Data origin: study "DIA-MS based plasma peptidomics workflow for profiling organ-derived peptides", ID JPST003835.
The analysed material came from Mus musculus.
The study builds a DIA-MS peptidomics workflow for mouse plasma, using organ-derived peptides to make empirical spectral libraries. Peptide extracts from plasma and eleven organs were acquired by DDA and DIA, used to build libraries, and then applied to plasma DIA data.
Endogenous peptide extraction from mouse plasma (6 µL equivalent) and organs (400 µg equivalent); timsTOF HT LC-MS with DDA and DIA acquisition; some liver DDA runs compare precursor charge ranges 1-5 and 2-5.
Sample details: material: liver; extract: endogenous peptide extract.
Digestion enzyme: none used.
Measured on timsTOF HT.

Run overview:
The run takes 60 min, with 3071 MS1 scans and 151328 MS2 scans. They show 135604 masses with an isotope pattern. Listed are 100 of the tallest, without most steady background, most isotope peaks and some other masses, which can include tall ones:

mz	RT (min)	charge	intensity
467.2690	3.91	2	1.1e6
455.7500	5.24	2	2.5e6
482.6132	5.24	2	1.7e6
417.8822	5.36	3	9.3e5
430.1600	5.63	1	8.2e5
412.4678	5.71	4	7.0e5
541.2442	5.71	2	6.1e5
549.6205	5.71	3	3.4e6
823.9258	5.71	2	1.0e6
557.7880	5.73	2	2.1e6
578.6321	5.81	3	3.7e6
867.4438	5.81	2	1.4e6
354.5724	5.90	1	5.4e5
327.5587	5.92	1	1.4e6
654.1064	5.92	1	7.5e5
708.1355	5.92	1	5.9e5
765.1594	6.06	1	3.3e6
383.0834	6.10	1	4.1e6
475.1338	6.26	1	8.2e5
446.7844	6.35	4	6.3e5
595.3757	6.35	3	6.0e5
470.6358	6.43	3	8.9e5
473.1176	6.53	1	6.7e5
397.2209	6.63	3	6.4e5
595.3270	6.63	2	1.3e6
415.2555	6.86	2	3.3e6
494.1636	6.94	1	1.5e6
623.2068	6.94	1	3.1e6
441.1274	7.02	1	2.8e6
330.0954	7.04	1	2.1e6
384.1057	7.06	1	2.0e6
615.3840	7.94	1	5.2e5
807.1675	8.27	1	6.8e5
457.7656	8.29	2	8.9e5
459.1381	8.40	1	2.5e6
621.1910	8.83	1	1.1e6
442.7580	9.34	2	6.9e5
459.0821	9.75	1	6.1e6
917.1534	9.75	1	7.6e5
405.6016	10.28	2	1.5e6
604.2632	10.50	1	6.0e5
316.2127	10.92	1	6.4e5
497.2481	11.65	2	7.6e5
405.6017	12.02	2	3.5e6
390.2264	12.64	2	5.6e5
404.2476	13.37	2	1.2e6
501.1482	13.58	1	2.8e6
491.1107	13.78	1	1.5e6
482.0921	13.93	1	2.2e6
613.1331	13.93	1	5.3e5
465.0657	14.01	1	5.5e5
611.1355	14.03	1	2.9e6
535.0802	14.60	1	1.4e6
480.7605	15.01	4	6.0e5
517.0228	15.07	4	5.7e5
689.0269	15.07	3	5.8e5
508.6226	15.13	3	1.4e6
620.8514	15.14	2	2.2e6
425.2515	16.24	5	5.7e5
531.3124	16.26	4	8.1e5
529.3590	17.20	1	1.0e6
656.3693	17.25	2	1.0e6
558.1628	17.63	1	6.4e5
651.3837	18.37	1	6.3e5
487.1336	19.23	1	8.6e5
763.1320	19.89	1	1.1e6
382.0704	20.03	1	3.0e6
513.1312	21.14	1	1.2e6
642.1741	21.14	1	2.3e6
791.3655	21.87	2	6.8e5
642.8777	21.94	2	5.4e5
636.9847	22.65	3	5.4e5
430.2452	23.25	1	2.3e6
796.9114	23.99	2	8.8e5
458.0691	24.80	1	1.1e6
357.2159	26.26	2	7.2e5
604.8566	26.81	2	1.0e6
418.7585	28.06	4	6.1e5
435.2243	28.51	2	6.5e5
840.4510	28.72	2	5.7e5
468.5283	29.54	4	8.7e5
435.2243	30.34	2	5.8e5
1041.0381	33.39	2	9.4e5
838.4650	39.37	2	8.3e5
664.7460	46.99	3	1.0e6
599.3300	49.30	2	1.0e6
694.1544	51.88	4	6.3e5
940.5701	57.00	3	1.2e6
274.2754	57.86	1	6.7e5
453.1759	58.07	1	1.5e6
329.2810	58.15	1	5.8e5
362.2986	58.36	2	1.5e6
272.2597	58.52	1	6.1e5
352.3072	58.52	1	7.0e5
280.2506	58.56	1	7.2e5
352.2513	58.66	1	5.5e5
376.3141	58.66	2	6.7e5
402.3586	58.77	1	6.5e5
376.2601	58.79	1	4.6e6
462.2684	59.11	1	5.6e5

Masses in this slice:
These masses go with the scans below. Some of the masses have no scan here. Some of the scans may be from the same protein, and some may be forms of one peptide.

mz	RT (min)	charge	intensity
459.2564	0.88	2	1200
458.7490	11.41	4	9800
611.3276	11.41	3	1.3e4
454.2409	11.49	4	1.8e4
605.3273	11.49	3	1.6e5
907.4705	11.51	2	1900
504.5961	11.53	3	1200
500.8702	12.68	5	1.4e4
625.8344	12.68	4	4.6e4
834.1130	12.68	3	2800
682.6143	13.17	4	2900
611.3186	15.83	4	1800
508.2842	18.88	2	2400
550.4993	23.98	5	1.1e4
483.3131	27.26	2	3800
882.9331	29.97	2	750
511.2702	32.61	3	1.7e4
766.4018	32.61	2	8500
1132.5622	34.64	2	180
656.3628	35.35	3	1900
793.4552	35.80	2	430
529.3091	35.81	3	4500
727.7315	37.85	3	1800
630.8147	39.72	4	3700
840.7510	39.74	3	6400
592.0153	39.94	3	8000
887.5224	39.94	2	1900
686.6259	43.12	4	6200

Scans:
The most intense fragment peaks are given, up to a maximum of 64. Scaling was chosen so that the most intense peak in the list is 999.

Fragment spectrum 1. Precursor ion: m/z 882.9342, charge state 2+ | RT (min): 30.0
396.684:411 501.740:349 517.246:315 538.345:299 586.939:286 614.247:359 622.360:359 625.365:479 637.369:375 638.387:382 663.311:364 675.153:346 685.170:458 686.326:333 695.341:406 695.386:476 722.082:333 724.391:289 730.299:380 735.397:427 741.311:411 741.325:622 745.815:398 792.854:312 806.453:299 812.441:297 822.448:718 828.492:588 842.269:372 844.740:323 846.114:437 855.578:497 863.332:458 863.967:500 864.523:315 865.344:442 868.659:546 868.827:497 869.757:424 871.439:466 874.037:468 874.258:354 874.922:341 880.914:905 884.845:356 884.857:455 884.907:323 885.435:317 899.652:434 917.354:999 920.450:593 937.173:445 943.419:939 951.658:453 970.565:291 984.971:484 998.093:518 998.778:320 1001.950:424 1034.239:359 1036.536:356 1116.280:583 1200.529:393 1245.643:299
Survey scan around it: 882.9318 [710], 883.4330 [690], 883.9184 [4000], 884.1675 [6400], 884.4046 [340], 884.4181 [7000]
Rank 1: VPATPVAWPSQEGQNPS (low, 60%)
Source protein: Carbamoyl-phosphate synthase [ammonia], mitochondrial (Cps1, Q8C196), if the peptide is right
Annotated peaks: 943.419 [y(9)], 822.448 [b(8)], 741.311 [y(7)-H2O], 1200.529 [y(11)], 614.247 [y(6)-NH3], 1245.643 [b(12)-H2O]

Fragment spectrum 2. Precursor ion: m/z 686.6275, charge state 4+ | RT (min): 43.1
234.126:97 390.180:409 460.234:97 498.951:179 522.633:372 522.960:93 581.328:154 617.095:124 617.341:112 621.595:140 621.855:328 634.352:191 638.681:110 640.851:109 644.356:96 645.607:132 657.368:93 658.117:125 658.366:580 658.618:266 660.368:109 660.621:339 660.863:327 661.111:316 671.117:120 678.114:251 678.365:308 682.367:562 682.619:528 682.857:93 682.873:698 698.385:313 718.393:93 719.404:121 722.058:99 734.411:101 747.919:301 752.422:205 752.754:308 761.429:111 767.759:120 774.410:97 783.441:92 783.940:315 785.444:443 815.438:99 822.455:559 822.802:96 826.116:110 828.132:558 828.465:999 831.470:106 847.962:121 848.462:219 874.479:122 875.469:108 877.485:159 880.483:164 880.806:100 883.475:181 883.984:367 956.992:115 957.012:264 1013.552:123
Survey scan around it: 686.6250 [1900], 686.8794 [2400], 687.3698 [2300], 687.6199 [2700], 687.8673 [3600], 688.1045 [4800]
Rank 1: NFQVTKLFAEAVQKSRTVDSKSLF (high, 99%)
Source protein: Carbamoyl-phosphate synthase [ammonia], mitochondrial (Cps1, Q8C196)
Annotated peaks: 828.465 [y(22)+++ iso1], 682.873 [precursor-NH3++++ iso2], 682.367 [precursor-NH3++++], 822.455 [b(22)+++], 828.132 [y(22)+++], 682.619 [precursor-NH3++++ iso1], 785.444 [y(21)+++], 390.180 [b(3)], 522.633 [y(14)+++], 883.984 [y(16)++ iso1], 698.385 [y(12)++], 752.754 [y(20)+++ iso1], 747.919 [y(13)++], 957.012 [y(17)++], 848.462 [y(15)++ iso1], 752.422 [y(20)+++], 634.352 [y(11)++], 883.475 [y(16)++], 498.951 [y(13)+++], 581.328 [y(5)], 658.117 [y(23)++++], 1013.552 [y(18)++], 874.479 [y(16)-H2O++], 847.962 [y(15)++], 831.470 [b(7)], 234.126 [a(2)], 718.393 [b(6)], 783.441 [y(14)++]

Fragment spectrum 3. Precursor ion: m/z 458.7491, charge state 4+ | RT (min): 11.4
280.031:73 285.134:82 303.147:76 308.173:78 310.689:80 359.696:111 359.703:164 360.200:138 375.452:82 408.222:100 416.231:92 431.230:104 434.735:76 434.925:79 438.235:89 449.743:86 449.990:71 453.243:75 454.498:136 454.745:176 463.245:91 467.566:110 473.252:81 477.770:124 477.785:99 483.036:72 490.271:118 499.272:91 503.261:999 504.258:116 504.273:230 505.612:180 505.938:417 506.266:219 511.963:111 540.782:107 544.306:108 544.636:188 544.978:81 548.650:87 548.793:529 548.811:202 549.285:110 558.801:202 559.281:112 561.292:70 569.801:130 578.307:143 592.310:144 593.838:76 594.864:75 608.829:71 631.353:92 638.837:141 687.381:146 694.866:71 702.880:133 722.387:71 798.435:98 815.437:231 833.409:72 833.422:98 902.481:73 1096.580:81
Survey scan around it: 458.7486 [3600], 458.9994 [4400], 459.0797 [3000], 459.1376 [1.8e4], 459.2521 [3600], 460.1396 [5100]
Rank 1: EAVQKSRTVDSKSLFH (high, 99%)
Source protein: Carbamoyl-phosphate synthase [ammonia], mitochondrial (Cps1, Q8C196)
Annotated peaks: 503.261 [y(4)], 548.793 [b(10)-H2O++], 544.636 [y(14)+++], 454.745 [precursor-NH3++++ iso1], 592.310 [b(11)-H2O++], 638.837 [y(11)++], 454.498 [precursor-NH3++++], 702.880 [y(12)++], 359.696 [y(6)++], 549.285 [b(10)-NH3++], 416.231 [y(3)], 631.353 [y(5)], 285.134 [y(2)-H2O], 1096.580 [b(10)-H2O], 303.147 [y(2)], 833.409 [y(7)]

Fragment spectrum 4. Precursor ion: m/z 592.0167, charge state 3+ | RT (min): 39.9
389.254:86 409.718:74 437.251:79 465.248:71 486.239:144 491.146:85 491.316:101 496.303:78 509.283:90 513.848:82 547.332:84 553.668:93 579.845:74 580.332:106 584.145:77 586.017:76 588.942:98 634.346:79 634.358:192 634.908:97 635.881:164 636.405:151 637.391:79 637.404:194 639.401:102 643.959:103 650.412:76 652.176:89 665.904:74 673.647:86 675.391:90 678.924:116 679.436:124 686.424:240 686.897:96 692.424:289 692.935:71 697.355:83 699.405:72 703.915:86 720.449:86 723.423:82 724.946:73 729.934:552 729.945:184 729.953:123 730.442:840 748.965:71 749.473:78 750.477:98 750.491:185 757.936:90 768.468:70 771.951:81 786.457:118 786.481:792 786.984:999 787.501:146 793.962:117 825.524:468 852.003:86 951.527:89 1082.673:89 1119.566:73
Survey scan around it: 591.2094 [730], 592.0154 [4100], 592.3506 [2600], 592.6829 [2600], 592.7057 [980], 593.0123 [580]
Rank 1: AMLSTGFKIPQKGILIG (fairly high, 90%)
Source protein: Carbamoyl-phosphate synthase [ammonia], mitochondrial (Cps1, Q8C196)
Annotated peaks: 786.984 [y(15)++ iso1], 730.442 [y(14)++ iso1], 786.481 [y(15)++], 729.934 [y(14)++], 825.524 [y(8)], 686.424 [y(13)++], 637.404 [int(PQKGIL)], 486.239 [b(5)-H2O], 389.254 [int(FKI)], 852.003 [y(16)++], 586.017 [precursor-H2O+++], 409.718 [b(8)-H2O++]

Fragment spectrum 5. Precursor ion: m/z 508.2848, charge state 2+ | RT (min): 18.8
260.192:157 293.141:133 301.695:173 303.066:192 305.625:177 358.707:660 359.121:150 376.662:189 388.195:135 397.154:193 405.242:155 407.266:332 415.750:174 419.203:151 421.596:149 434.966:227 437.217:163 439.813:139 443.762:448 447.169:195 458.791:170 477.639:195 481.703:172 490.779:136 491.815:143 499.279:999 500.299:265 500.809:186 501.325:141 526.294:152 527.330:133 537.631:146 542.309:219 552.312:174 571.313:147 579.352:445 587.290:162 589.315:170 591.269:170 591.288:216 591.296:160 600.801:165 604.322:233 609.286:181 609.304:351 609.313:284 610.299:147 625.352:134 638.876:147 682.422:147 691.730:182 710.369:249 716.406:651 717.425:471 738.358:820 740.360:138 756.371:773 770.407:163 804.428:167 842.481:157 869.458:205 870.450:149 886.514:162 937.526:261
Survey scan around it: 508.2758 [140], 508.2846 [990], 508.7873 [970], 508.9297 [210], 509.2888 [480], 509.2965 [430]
Rank 1: EGIHTAFLK (high, 99%)
Source protein: Carbamoyl-phosphate synthase [ammonia], mitochondrial (Cps1, Q8C196)
Annotated peaks: 499.279 [precursor-H2O++], 738.358 [b(7)-H2O], 756.371 [b(7)], 358.707 [y(6)++], 716.406 [y(6)], 443.762 [y(8)++], 579.352 [y(5)], 609.304 [b(6)], 407.266 [y(3)], 591.288 [b(6)-H2O], 869.458 [b(8)], 437.217 [b(4)], 886.514 [y(8)], 260.192 [y(2)], 419.203 [b(4)-H2O]

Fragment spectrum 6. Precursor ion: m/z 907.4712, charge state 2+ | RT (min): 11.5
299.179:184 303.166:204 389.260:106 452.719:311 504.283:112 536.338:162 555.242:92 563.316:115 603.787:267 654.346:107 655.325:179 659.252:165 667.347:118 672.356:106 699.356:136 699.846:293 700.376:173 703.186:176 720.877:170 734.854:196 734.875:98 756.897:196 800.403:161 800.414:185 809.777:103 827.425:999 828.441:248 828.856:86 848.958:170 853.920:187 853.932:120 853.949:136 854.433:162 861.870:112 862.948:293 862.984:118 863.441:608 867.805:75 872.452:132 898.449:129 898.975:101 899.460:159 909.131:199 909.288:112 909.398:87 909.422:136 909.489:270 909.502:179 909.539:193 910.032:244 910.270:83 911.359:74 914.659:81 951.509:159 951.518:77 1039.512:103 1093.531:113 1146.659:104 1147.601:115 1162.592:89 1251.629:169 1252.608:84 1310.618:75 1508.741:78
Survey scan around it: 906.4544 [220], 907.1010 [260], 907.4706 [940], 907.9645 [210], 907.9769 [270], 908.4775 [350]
Rank 1: SKSLFHYRQYSAGKAA (high, 99%)
Source protein: Carbamoyl-phosphate synthase [ammonia], mitochondrial (Cps1, Q8C196)
Annotated peaks: 827.425 [b(14)++], 863.441 [b(7)], 699.846 [y(12)++], 862.948 [b(15)++], 303.166 [b(3)], 700.376 [b(6)], 1251.629 [y(11)], 854.433 [b(15)-NH3++], 951.509 [y(9)], 699.356 [b(11)++], 853.949 [b(15)-H2O++], 898.449 [precursor-H2O++], 667.347 [y(7)], 563.316 [b(5)], 1147.601 [b(9)], 504.283 [y(6)], 898.975 [precursor-NH3++], 734.875 [b(12)++], 1508.741 [b(13)-NH3]

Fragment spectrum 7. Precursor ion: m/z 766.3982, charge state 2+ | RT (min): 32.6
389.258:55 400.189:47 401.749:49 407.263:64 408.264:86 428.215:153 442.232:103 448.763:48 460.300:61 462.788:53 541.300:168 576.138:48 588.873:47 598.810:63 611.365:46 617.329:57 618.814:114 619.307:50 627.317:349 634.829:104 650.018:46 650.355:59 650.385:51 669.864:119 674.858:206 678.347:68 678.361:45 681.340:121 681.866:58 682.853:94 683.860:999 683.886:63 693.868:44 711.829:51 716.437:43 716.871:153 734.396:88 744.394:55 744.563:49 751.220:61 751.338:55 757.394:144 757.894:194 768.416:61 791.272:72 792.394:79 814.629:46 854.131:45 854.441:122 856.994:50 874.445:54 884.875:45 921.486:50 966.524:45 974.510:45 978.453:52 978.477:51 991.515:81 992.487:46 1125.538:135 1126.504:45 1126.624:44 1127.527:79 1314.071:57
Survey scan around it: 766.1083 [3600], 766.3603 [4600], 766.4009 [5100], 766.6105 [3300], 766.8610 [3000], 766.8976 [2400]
Rank 1: VAEQLHNEGFKLF (high, 99%)
Source protein: Carbamoyl-phosphate synthase [ammonia], mitochondrial (Cps1, Q8C196)
Annotated peaks: 683.860 [b(12)++], 627.317 [b(11)++], 674.858 [b(12)-H2O++], 757.894 [precursor-NH3++], 541.300 [b(5)], 428.215 [b(4)], 716.871 [y(12)++], 757.394 [precursor-H2O++], 1125.538 [b(10)], 854.441 [y(7)], 681.340 [y(11)++], 618.814 [b(11)-NH3++], 442.232 [int(AEQL)], 991.515 [y(8)], 792.394 [b(7)], 407.263 [y(3)], 389.258 [y(3)-H2O], 978.453 [b(9)], 611.365 [y(5)], 678.361 [b(6)]

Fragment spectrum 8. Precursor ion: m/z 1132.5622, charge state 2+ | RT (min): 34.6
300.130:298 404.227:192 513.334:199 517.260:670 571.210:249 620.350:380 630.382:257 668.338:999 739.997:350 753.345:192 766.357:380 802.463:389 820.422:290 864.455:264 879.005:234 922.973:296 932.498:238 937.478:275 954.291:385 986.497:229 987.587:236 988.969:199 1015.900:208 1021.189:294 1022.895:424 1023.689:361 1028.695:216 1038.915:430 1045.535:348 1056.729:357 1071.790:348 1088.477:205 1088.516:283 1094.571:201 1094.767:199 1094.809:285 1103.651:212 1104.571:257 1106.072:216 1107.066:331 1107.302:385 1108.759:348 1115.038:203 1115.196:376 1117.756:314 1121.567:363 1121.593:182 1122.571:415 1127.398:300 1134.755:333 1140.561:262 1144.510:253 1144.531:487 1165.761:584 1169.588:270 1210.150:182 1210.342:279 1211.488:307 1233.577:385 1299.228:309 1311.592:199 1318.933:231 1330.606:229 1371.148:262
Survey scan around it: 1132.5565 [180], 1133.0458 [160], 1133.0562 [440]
Rank 1: ANNVPATPVAWPSQEGQNPSLS (low, 60%)
Source protein: Carbamoyl-phosphate synthase [ammonia], mitochondrial (Cps1, Q8C196), if the peptide is right
Annotated peaks: 668.338 [b(7)], 517.260 [y(5)], 1122.571 [b(11) iso1], 1121.567 [b(11)], 300.130 [b(3)], 864.455 [b(9)], 1311.592 [y(12)-H2O]

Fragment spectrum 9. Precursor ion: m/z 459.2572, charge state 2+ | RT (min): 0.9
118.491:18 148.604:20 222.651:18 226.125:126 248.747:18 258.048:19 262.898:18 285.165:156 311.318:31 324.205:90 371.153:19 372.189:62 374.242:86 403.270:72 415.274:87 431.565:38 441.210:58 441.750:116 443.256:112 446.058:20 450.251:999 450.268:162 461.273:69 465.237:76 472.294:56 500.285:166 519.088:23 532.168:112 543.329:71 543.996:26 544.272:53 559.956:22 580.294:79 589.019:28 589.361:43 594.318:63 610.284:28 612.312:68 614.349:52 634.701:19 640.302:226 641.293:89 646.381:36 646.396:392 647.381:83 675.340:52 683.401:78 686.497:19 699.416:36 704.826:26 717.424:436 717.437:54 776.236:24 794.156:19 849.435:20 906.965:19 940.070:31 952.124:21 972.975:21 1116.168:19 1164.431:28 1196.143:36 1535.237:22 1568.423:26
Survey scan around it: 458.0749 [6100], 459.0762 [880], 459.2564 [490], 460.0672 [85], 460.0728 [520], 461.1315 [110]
Rank 1: EAAGKSNLK (fairly high, 90%)
Source protein: Aldehyde dehydrogenase 1A1 (Aldh1a1, P24549) (or a close relative)
Annotated peaks: 450.251 [precursor-H2O++], 717.424 [y(7)], 640.302 [b(7)-H2O], 443.256 [y(4)-H2O], 641.293 [b(7)-NH3], 374.242 [y(3)], 461.273 [y(4)], 544.272 [b(6)], 589.361 [y(5)], 646.381 [y(6)], 699.416 [y(7)-H2O]

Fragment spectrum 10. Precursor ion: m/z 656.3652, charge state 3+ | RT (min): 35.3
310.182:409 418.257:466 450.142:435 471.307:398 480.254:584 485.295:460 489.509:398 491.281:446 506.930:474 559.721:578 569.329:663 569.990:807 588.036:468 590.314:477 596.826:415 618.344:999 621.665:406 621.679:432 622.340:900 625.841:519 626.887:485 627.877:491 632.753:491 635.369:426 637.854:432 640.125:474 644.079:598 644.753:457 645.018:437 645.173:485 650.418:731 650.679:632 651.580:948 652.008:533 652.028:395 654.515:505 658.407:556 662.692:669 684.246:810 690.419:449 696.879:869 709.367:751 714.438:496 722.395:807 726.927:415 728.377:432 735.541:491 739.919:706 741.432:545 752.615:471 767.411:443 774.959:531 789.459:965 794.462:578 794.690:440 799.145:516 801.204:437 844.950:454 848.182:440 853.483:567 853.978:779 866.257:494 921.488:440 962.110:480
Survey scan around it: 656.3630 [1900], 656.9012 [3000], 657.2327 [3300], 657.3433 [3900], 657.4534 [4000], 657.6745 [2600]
Rank 1: NFQVTKLFAEAVQKSRT (fairly high, 90%)
Source protein: Carbamoyl-phosphate synthase [ammonia], mitochondrial (Cps1, Q8C196)
Annotated peaks: 618.344 [y(16)+++], 789.459 [y(7)], 853.978 [y(15)++ iso1], 739.919 [y(13)++], 650.679 [precursor-NH3+++], 853.483 [y(15)++], 310.182 [y(5)++]

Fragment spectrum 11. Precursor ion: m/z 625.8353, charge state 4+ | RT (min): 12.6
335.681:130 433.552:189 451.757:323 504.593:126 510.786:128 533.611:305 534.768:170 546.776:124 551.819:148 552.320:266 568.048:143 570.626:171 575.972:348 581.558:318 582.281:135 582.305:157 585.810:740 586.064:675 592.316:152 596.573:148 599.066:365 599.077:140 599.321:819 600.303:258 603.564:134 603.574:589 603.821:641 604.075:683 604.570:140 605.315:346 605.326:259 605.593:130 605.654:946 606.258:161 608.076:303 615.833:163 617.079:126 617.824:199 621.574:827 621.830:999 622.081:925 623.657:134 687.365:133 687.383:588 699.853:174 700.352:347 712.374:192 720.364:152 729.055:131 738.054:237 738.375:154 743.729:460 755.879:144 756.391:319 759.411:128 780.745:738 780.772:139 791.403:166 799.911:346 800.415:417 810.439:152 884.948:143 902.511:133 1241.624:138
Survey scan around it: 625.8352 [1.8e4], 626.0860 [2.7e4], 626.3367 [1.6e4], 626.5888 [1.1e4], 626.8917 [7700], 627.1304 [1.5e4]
Rank 1: KSRTVDSKSLFHYRQYSAGKAA (fairly high, 90%)
Source protein: Carbamoyl-phosphate synthase [ammonia], mitochondrial (Cps1, Q8C196)
Annotated peaks: 621.830 [precursor-NH3++++ iso1], 622.081 [precursor-NH3++++ iso2], 621.574 [precursor-NH3++++], 780.745 [b(20)+++], 687.383 [b(6)], 800.415 [y(14)++ iso1], 605.315 [y(16)+++], 799.911 [y(14)++], 451.757 [b(8)++], 756.391 [y(13)++], 533.611 [y(14)+++], 738.054 [b(19)+++], 699.853 [y(12)++], 791.403 [y(21)+++], 551.819 [b(10)++], 902.511 [b(8)], 335.681 [b(6)-NH3++], 504.593 [y(13)+++]

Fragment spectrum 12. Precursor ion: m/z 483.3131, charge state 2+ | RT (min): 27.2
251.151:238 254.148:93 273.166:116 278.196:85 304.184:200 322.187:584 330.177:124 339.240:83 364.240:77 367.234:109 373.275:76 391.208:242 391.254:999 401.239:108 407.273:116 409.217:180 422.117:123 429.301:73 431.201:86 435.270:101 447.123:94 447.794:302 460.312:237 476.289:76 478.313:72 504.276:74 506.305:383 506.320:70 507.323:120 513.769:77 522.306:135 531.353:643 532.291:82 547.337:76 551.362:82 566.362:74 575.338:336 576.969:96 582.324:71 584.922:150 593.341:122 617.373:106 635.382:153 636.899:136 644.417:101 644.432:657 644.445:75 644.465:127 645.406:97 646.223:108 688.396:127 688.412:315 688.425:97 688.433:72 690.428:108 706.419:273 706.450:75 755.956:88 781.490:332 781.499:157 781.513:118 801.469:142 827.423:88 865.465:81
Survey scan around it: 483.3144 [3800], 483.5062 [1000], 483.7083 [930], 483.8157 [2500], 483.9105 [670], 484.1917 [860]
Rank 1: ALHLASLIK (high, 99%)
Source protein: Aldehyde dehydrogenase 1A1 (Aldh1a1, P24549)
Annotated peaks: 391.254 [y(7)++], 644.432 [y(6)], 531.353 [y(5)], 322.187 [b(3)], 506.305 [b(5)], 575.338 [b(6)-H2O], 781.490 [y(7)], 688.412 [b(7)-H2O], 447.794 [y(8)++], 706.419 [b(7)], 251.151 [int(LH)], 460.312 [y(4)], 409.217 [int(HLAS)], 593.341 [b(6)], 407.273 [a(4)], 435.270 [b(4)], 373.275 [y(3)], 478.313 [a(5)]

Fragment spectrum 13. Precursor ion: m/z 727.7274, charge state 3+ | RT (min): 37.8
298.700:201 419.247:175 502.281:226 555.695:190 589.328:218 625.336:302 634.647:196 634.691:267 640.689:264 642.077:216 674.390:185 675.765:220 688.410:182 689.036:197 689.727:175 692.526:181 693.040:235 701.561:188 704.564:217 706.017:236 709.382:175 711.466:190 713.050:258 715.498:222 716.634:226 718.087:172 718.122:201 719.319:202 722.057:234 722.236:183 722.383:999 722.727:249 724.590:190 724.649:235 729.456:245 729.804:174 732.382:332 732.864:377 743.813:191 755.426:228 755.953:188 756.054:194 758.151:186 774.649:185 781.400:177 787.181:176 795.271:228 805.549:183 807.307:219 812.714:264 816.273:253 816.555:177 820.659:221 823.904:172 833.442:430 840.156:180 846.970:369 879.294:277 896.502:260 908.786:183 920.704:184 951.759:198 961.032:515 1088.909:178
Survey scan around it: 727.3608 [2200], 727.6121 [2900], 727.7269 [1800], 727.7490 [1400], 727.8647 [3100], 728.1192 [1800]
Rank 1: NFQVTKLFAEAVQKSRTVD (fairly high, 90%)
Source protein: Carbamoyl-phosphate synthase [ammonia], mitochondrial (Cps1, Q8C196)
Annotated peaks: 833.442 [y(7)], 846.970 [y(15)++], 625.336 [b(11)++], 640.689 [y(17)+++], 896.502 [y(16)++], 722.057 [precursor-NH3+++], 502.281 [y(9)++]

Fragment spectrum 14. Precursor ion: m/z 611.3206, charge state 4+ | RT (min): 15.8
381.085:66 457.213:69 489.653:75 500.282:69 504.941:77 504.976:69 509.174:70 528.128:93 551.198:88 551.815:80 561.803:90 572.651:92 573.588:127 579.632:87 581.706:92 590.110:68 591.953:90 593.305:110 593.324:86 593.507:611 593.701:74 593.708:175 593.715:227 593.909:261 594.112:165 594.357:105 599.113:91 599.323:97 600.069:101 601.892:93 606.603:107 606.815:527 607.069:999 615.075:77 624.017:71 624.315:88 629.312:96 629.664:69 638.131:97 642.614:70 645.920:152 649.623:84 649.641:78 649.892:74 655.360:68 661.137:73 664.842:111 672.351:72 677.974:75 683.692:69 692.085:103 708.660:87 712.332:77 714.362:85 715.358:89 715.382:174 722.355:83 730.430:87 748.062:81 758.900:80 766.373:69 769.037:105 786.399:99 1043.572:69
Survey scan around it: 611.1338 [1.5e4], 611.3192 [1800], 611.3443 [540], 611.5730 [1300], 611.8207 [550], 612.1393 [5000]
Rank 1: EAVQKSRTVDSKSLFHYRQY (fairly high, 90%)
Source protein: Carbamoyl-phosphate synthase [ammonia], mitochondrial (Cps1, Q8C196)
Annotated peaks: 607.069 [precursor-NH3++++], 606.815 [precursor-H2O++++], 664.842 [y(10)++], 629.312 [y(4)], 722.355 [y(11)++], 748.062 [y(18)+++], 672.351 [y(16)+++], 457.213 [y(6)++], 629.664 [y(15)+++], 766.373 [y(5)], 500.282 [b(9)++]

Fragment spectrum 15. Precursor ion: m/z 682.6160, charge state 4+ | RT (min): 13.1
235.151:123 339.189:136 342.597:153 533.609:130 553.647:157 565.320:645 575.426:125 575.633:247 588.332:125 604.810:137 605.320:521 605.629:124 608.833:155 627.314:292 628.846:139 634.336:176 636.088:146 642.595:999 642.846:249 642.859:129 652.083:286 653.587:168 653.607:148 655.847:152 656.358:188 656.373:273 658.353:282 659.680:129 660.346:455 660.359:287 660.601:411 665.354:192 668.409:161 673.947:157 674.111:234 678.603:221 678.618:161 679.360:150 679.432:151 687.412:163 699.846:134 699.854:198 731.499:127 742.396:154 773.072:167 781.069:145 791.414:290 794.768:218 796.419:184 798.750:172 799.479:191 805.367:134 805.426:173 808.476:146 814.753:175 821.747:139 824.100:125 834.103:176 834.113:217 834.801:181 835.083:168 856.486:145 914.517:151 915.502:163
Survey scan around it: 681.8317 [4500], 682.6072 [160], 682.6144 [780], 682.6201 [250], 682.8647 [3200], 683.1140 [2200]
Compared with scan 11, this peptide measures about 227.12 Da heavier. The peaks in common include that scan's y(12)++, y(14)+++, y(16)+++ and y(21)+++. Shifted by that mass, divided by the ion's charge: that scan's b(6) to 914.517 (b(8) here), b(8)++ to 565.320 (b(10)++ here).
Rank 1: VQKSRTVDSKSLFHYRQYSAGKAA (fairly high, 90%)
Source protein: Carbamoyl-phosphate synthase [ammonia], mitochondrial (Cps1, Q8C196)
Annotated peaks: 565.320 [b(10)++], 605.320 [y(16)+++], 791.414 [y(21)+++], 656.373 [b(12)-H2O++], 799.479 [b(7)], 834.103 [y(22)+++], 608.833 [b(11)++], 914.517 [b(8)], 699.846 [y(12)++], 533.609 [y(14)+++]

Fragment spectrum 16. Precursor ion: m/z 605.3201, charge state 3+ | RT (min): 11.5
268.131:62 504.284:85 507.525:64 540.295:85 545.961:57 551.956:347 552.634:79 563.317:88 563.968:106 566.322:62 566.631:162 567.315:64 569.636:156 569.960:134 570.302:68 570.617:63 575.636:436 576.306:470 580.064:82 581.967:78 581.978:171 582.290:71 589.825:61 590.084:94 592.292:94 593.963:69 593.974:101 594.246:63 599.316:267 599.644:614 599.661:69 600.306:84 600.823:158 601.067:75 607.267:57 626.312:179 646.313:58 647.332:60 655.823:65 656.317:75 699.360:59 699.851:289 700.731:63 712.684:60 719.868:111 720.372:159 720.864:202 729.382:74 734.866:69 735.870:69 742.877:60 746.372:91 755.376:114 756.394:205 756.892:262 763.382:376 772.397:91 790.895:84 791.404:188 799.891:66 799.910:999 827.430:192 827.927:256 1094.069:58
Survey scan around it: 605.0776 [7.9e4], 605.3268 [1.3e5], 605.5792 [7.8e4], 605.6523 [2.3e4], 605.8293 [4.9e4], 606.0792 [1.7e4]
Same neutral mass as scan 6, in a different charge state and at about the same time. The peaks in common include scan 6's b(5), b(11)++, b(12)++, b(14)++, y(6) and y(12)++.
Rank 1: SKSLFHYRQYSAGKAA (high, 99%)
Source protein: Carbamoyl-phosphate synthase [ammonia], mitochondrial (Cps1, Q8C196)
Annotated peaks: 799.910 [y(14)++], 599.644 [precursor-NH3+++], 576.306 [y(15)+++], 763.382 [b(13)++], 699.851 [y(12)++], 599.316 [precursor-H2O+++], 756.892 [y(13)++ iso1], 827.927 [b(14)++ iso1], 756.394 [y(13)++], 827.430 [b(14)++], 791.404 [y(14)-NH3++], 626.312 [y(11)++], 563.317 [b(5)], 504.284 [y(6)], 790.895 [y(14)-H2O++], 734.866 [b(12)++], 655.823 [b(10)++], 647.332 [b(10)-NH3++], 699.360 [b(11)++]

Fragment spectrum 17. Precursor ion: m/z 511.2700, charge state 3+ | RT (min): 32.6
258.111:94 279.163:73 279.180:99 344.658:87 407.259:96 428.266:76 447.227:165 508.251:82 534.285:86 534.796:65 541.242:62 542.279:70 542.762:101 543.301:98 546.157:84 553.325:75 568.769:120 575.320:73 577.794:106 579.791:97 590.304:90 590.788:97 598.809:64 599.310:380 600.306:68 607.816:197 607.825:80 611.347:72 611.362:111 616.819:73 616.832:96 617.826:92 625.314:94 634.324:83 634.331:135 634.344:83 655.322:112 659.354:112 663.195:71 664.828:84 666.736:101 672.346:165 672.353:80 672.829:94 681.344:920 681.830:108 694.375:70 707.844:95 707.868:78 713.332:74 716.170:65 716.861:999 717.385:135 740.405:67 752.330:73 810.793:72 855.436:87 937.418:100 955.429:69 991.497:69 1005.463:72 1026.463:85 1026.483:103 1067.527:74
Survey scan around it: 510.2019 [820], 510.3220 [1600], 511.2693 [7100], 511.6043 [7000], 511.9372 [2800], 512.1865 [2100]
The same neutral mass as scan 7, in a different charge state and at about the same time. The peaks in common include that scan's y(3), y(5), y(8), y(11)++ and y(12)++.
Rank 1: VAEQLHNEGFKLF (high, 99%)
Source protein: Carbamoyl-phosphate synthase [ammonia], mitochondrial (Cps1, Q8C196)
Annotated peaks: 716.861 [y(12)++], 681.344 [y(11)++], 607.816 [y(10)-H2O++], 672.346 [y(11)-H2O++], 611.362 [y(5)], 407.259 [y(3)], 672.829 [y(11)-NH3++], 508.251 [int(EQLH)], 707.868 [y(12)-H2O++], 616.819 [y(10)++], 991.497 [y(8)], 740.405 [y(6)]

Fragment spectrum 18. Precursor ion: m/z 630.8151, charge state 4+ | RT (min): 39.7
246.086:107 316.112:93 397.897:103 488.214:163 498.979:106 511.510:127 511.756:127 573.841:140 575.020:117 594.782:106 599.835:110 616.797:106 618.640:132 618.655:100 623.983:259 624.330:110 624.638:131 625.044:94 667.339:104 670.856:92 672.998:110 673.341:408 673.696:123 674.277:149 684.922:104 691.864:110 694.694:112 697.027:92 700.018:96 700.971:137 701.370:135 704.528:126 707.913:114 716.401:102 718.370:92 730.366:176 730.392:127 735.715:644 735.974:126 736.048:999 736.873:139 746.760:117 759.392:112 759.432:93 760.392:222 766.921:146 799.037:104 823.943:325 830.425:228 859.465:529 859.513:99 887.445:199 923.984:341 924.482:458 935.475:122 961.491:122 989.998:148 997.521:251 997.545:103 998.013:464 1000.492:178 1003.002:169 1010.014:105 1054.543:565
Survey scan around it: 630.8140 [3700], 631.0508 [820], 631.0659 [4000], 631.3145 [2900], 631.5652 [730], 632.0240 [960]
Rank 1: DEAPNFEANTTIGRIRFHDFLG (fairly high, 90%)
Source protein: Peroxiredoxin-6 (Prdx6, O08709)
Annotated peaks: 736.048 [y(19)+++ iso1], 735.715 [y(19)+++], 1054.543 [y(18)++], 859.465 [y(15)++], 998.013 [y(17)++ iso1], 924.482 [y(16)++ iso1], 923.984 [y(16)++], 823.943 [y(14)++], 997.521 [y(17)++], 488.214 [int(PNFE)], 674.277 [b(6)], 766.921 [y(13)++], 759.392 [y(20)+++], 716.401 [y(12)++], 316.112 [b(3)]

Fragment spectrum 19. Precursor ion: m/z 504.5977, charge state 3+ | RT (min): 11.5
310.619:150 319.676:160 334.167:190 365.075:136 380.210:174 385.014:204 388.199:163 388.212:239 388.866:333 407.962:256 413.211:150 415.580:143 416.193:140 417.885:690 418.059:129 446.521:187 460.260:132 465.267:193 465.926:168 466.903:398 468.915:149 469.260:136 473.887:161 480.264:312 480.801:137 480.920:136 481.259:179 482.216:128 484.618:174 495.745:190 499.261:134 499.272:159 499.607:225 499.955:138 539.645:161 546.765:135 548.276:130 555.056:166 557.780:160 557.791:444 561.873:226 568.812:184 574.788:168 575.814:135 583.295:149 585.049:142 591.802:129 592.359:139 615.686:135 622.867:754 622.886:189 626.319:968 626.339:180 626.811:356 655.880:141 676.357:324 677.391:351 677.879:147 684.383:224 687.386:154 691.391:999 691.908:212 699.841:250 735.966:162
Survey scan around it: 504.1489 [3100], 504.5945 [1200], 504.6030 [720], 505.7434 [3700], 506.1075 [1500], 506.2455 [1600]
Relative to scan 6, this peptide measures about 302.16 Da lighter. Shared peaks include that scan's y(12)++. Shifted by that mass, divided by the ion's charge: scan 6's b(11)++ to 548.276 (b(8)++ here), b(14)++ to 676.357 (b(11)++ here).
Rank 1: LFHYRQYSAGKAA (high, 99%)
Source protein: Carbamoyl-phosphate synthase [ammonia], mitochondrial (Cps1, Q8C196)
Annotated peaks: 626.319 [y(11)++], 417.885 [y(11)+++], 557.791 [y(10)++], 466.903 [y(12)+++], 676.357 [b(11)++], 699.841 [y(12)++], 495.745 [b(7)-H2O++], 380.210 [b(3)-H2O], 574.788 [b(9)-H2O++], 548.276 [b(8)++]

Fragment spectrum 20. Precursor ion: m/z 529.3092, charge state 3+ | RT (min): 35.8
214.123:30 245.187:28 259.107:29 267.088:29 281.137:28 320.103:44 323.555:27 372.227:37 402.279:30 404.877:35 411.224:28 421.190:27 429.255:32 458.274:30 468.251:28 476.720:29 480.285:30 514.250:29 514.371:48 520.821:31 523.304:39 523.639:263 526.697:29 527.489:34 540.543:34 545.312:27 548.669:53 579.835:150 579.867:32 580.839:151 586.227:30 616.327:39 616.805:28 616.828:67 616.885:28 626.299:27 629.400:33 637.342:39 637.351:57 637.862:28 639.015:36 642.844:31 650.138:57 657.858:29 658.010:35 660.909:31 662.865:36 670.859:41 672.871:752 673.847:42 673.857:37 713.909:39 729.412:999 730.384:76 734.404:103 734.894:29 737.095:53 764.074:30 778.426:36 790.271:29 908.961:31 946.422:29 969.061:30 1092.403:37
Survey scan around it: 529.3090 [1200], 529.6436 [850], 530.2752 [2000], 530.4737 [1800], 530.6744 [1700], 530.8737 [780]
Rank 1: KLADLMERDRLLL (high, 99%)
Source protein: Aldehyde dehydrogenase 1A1 (Aldh1a1, P24549) (or a close relative)
Annotated peaks: 729.412 [y(12)++], 672.871 [y(11)++], 579.835 [y(9)++], 637.351 [y(10)++], 514.371 [y(4)], 629.400 [y(5)], 245.187 [y(2)], 411.224 [b(4)-NH3]

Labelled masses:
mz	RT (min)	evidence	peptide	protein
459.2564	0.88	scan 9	EAAGKSNLK	Aldh1a1 (or a close relative)
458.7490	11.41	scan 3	EAVQKSRTVDSKSLFH	Cps1
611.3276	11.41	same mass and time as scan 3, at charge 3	EAVQKSRTVDSKSLFH	Cps1
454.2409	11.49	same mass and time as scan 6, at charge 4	SKSLFHYRQYSAGKAA	Cps1
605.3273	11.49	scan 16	SKSLFHYRQYSAGKAA	Cps1
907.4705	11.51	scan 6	SKSLFHYRQYSAGKAA	Cps1
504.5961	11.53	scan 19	LFHYRQYSAGKAA	Cps1
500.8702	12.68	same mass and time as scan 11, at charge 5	KSRTVDSKSLFHYRQYSAGKAA	Cps1
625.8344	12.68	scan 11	KSRTVDSKSLFHYRQYSAGKAA	Cps1
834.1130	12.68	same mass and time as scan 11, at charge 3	KSRTVDSKSLFHYRQYSAGKAA	Cps1
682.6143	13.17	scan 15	VQKSRTVDSKSLFHYRQYSAGKAA	Cps1
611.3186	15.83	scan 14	EAVQKSRTVDSKSLFHYRQY	Cps1
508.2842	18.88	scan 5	EGIHTAFLK	Cps1
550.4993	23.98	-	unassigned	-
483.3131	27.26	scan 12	ALHLASLIK	Aldh1a1
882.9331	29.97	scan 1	VPATPVAWPSQEGQNPS (uncertain)	Cps1, if the peptide is right
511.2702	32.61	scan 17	VAEQLHNEGFKLF	Cps1
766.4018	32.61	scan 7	VAEQLHNEGFKLF	Cps1
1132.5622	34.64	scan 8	ANNVPATPVAWPSQEGQNPSLS (uncertain)	Cps1, if the peptide is right
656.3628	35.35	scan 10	NFQVTKLFAEAVQKSRT	Cps1
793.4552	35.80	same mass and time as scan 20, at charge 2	KLADLMERDRLLL	Aldh1a1 (or a close relative)
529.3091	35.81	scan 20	KLADLMERDRLLL	Aldh1a1 (or a close relative)
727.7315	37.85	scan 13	NFQVTKLFAEAVQKSRTVD	Cps1
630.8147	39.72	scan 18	DEAPNFEANTTIGRIRFHDFLG	Prdx6
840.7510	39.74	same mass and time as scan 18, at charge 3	DEAPNFEANTTIGRIRFHDFLG	Prdx6
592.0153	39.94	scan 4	AMLSTGFKIPQKGILIG	Cps1
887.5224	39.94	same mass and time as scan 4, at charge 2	AMLSTGFKIPQKGILIG	Cps1
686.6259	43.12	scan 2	NFQVTKLFAEAVQKSRTVDSKSLF	Cps1

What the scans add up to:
- Scans 2, 3, 4, 5, 6, 7, 10, 11, 13, 14, 15, 16, 17 and 19: 12 peptides of Carbamoyl-phosphate synthase [ammonia], mitochondrial (Cps1, Q8C196). These scans cover residues 1340-1365, 1377-1389 and 1466-1500 of its 1500 residues. Scans 1 and 8 may belong here too.
- Scans 9, 12 and 20: 3 peptides of Aldehyde dehydrogenase 1A1 (Aldh1a1, P24549). These scans cover residues 91-103, 202-210 and 256-264 of its 501 residues. 2 of the peptides could also come from a close relative.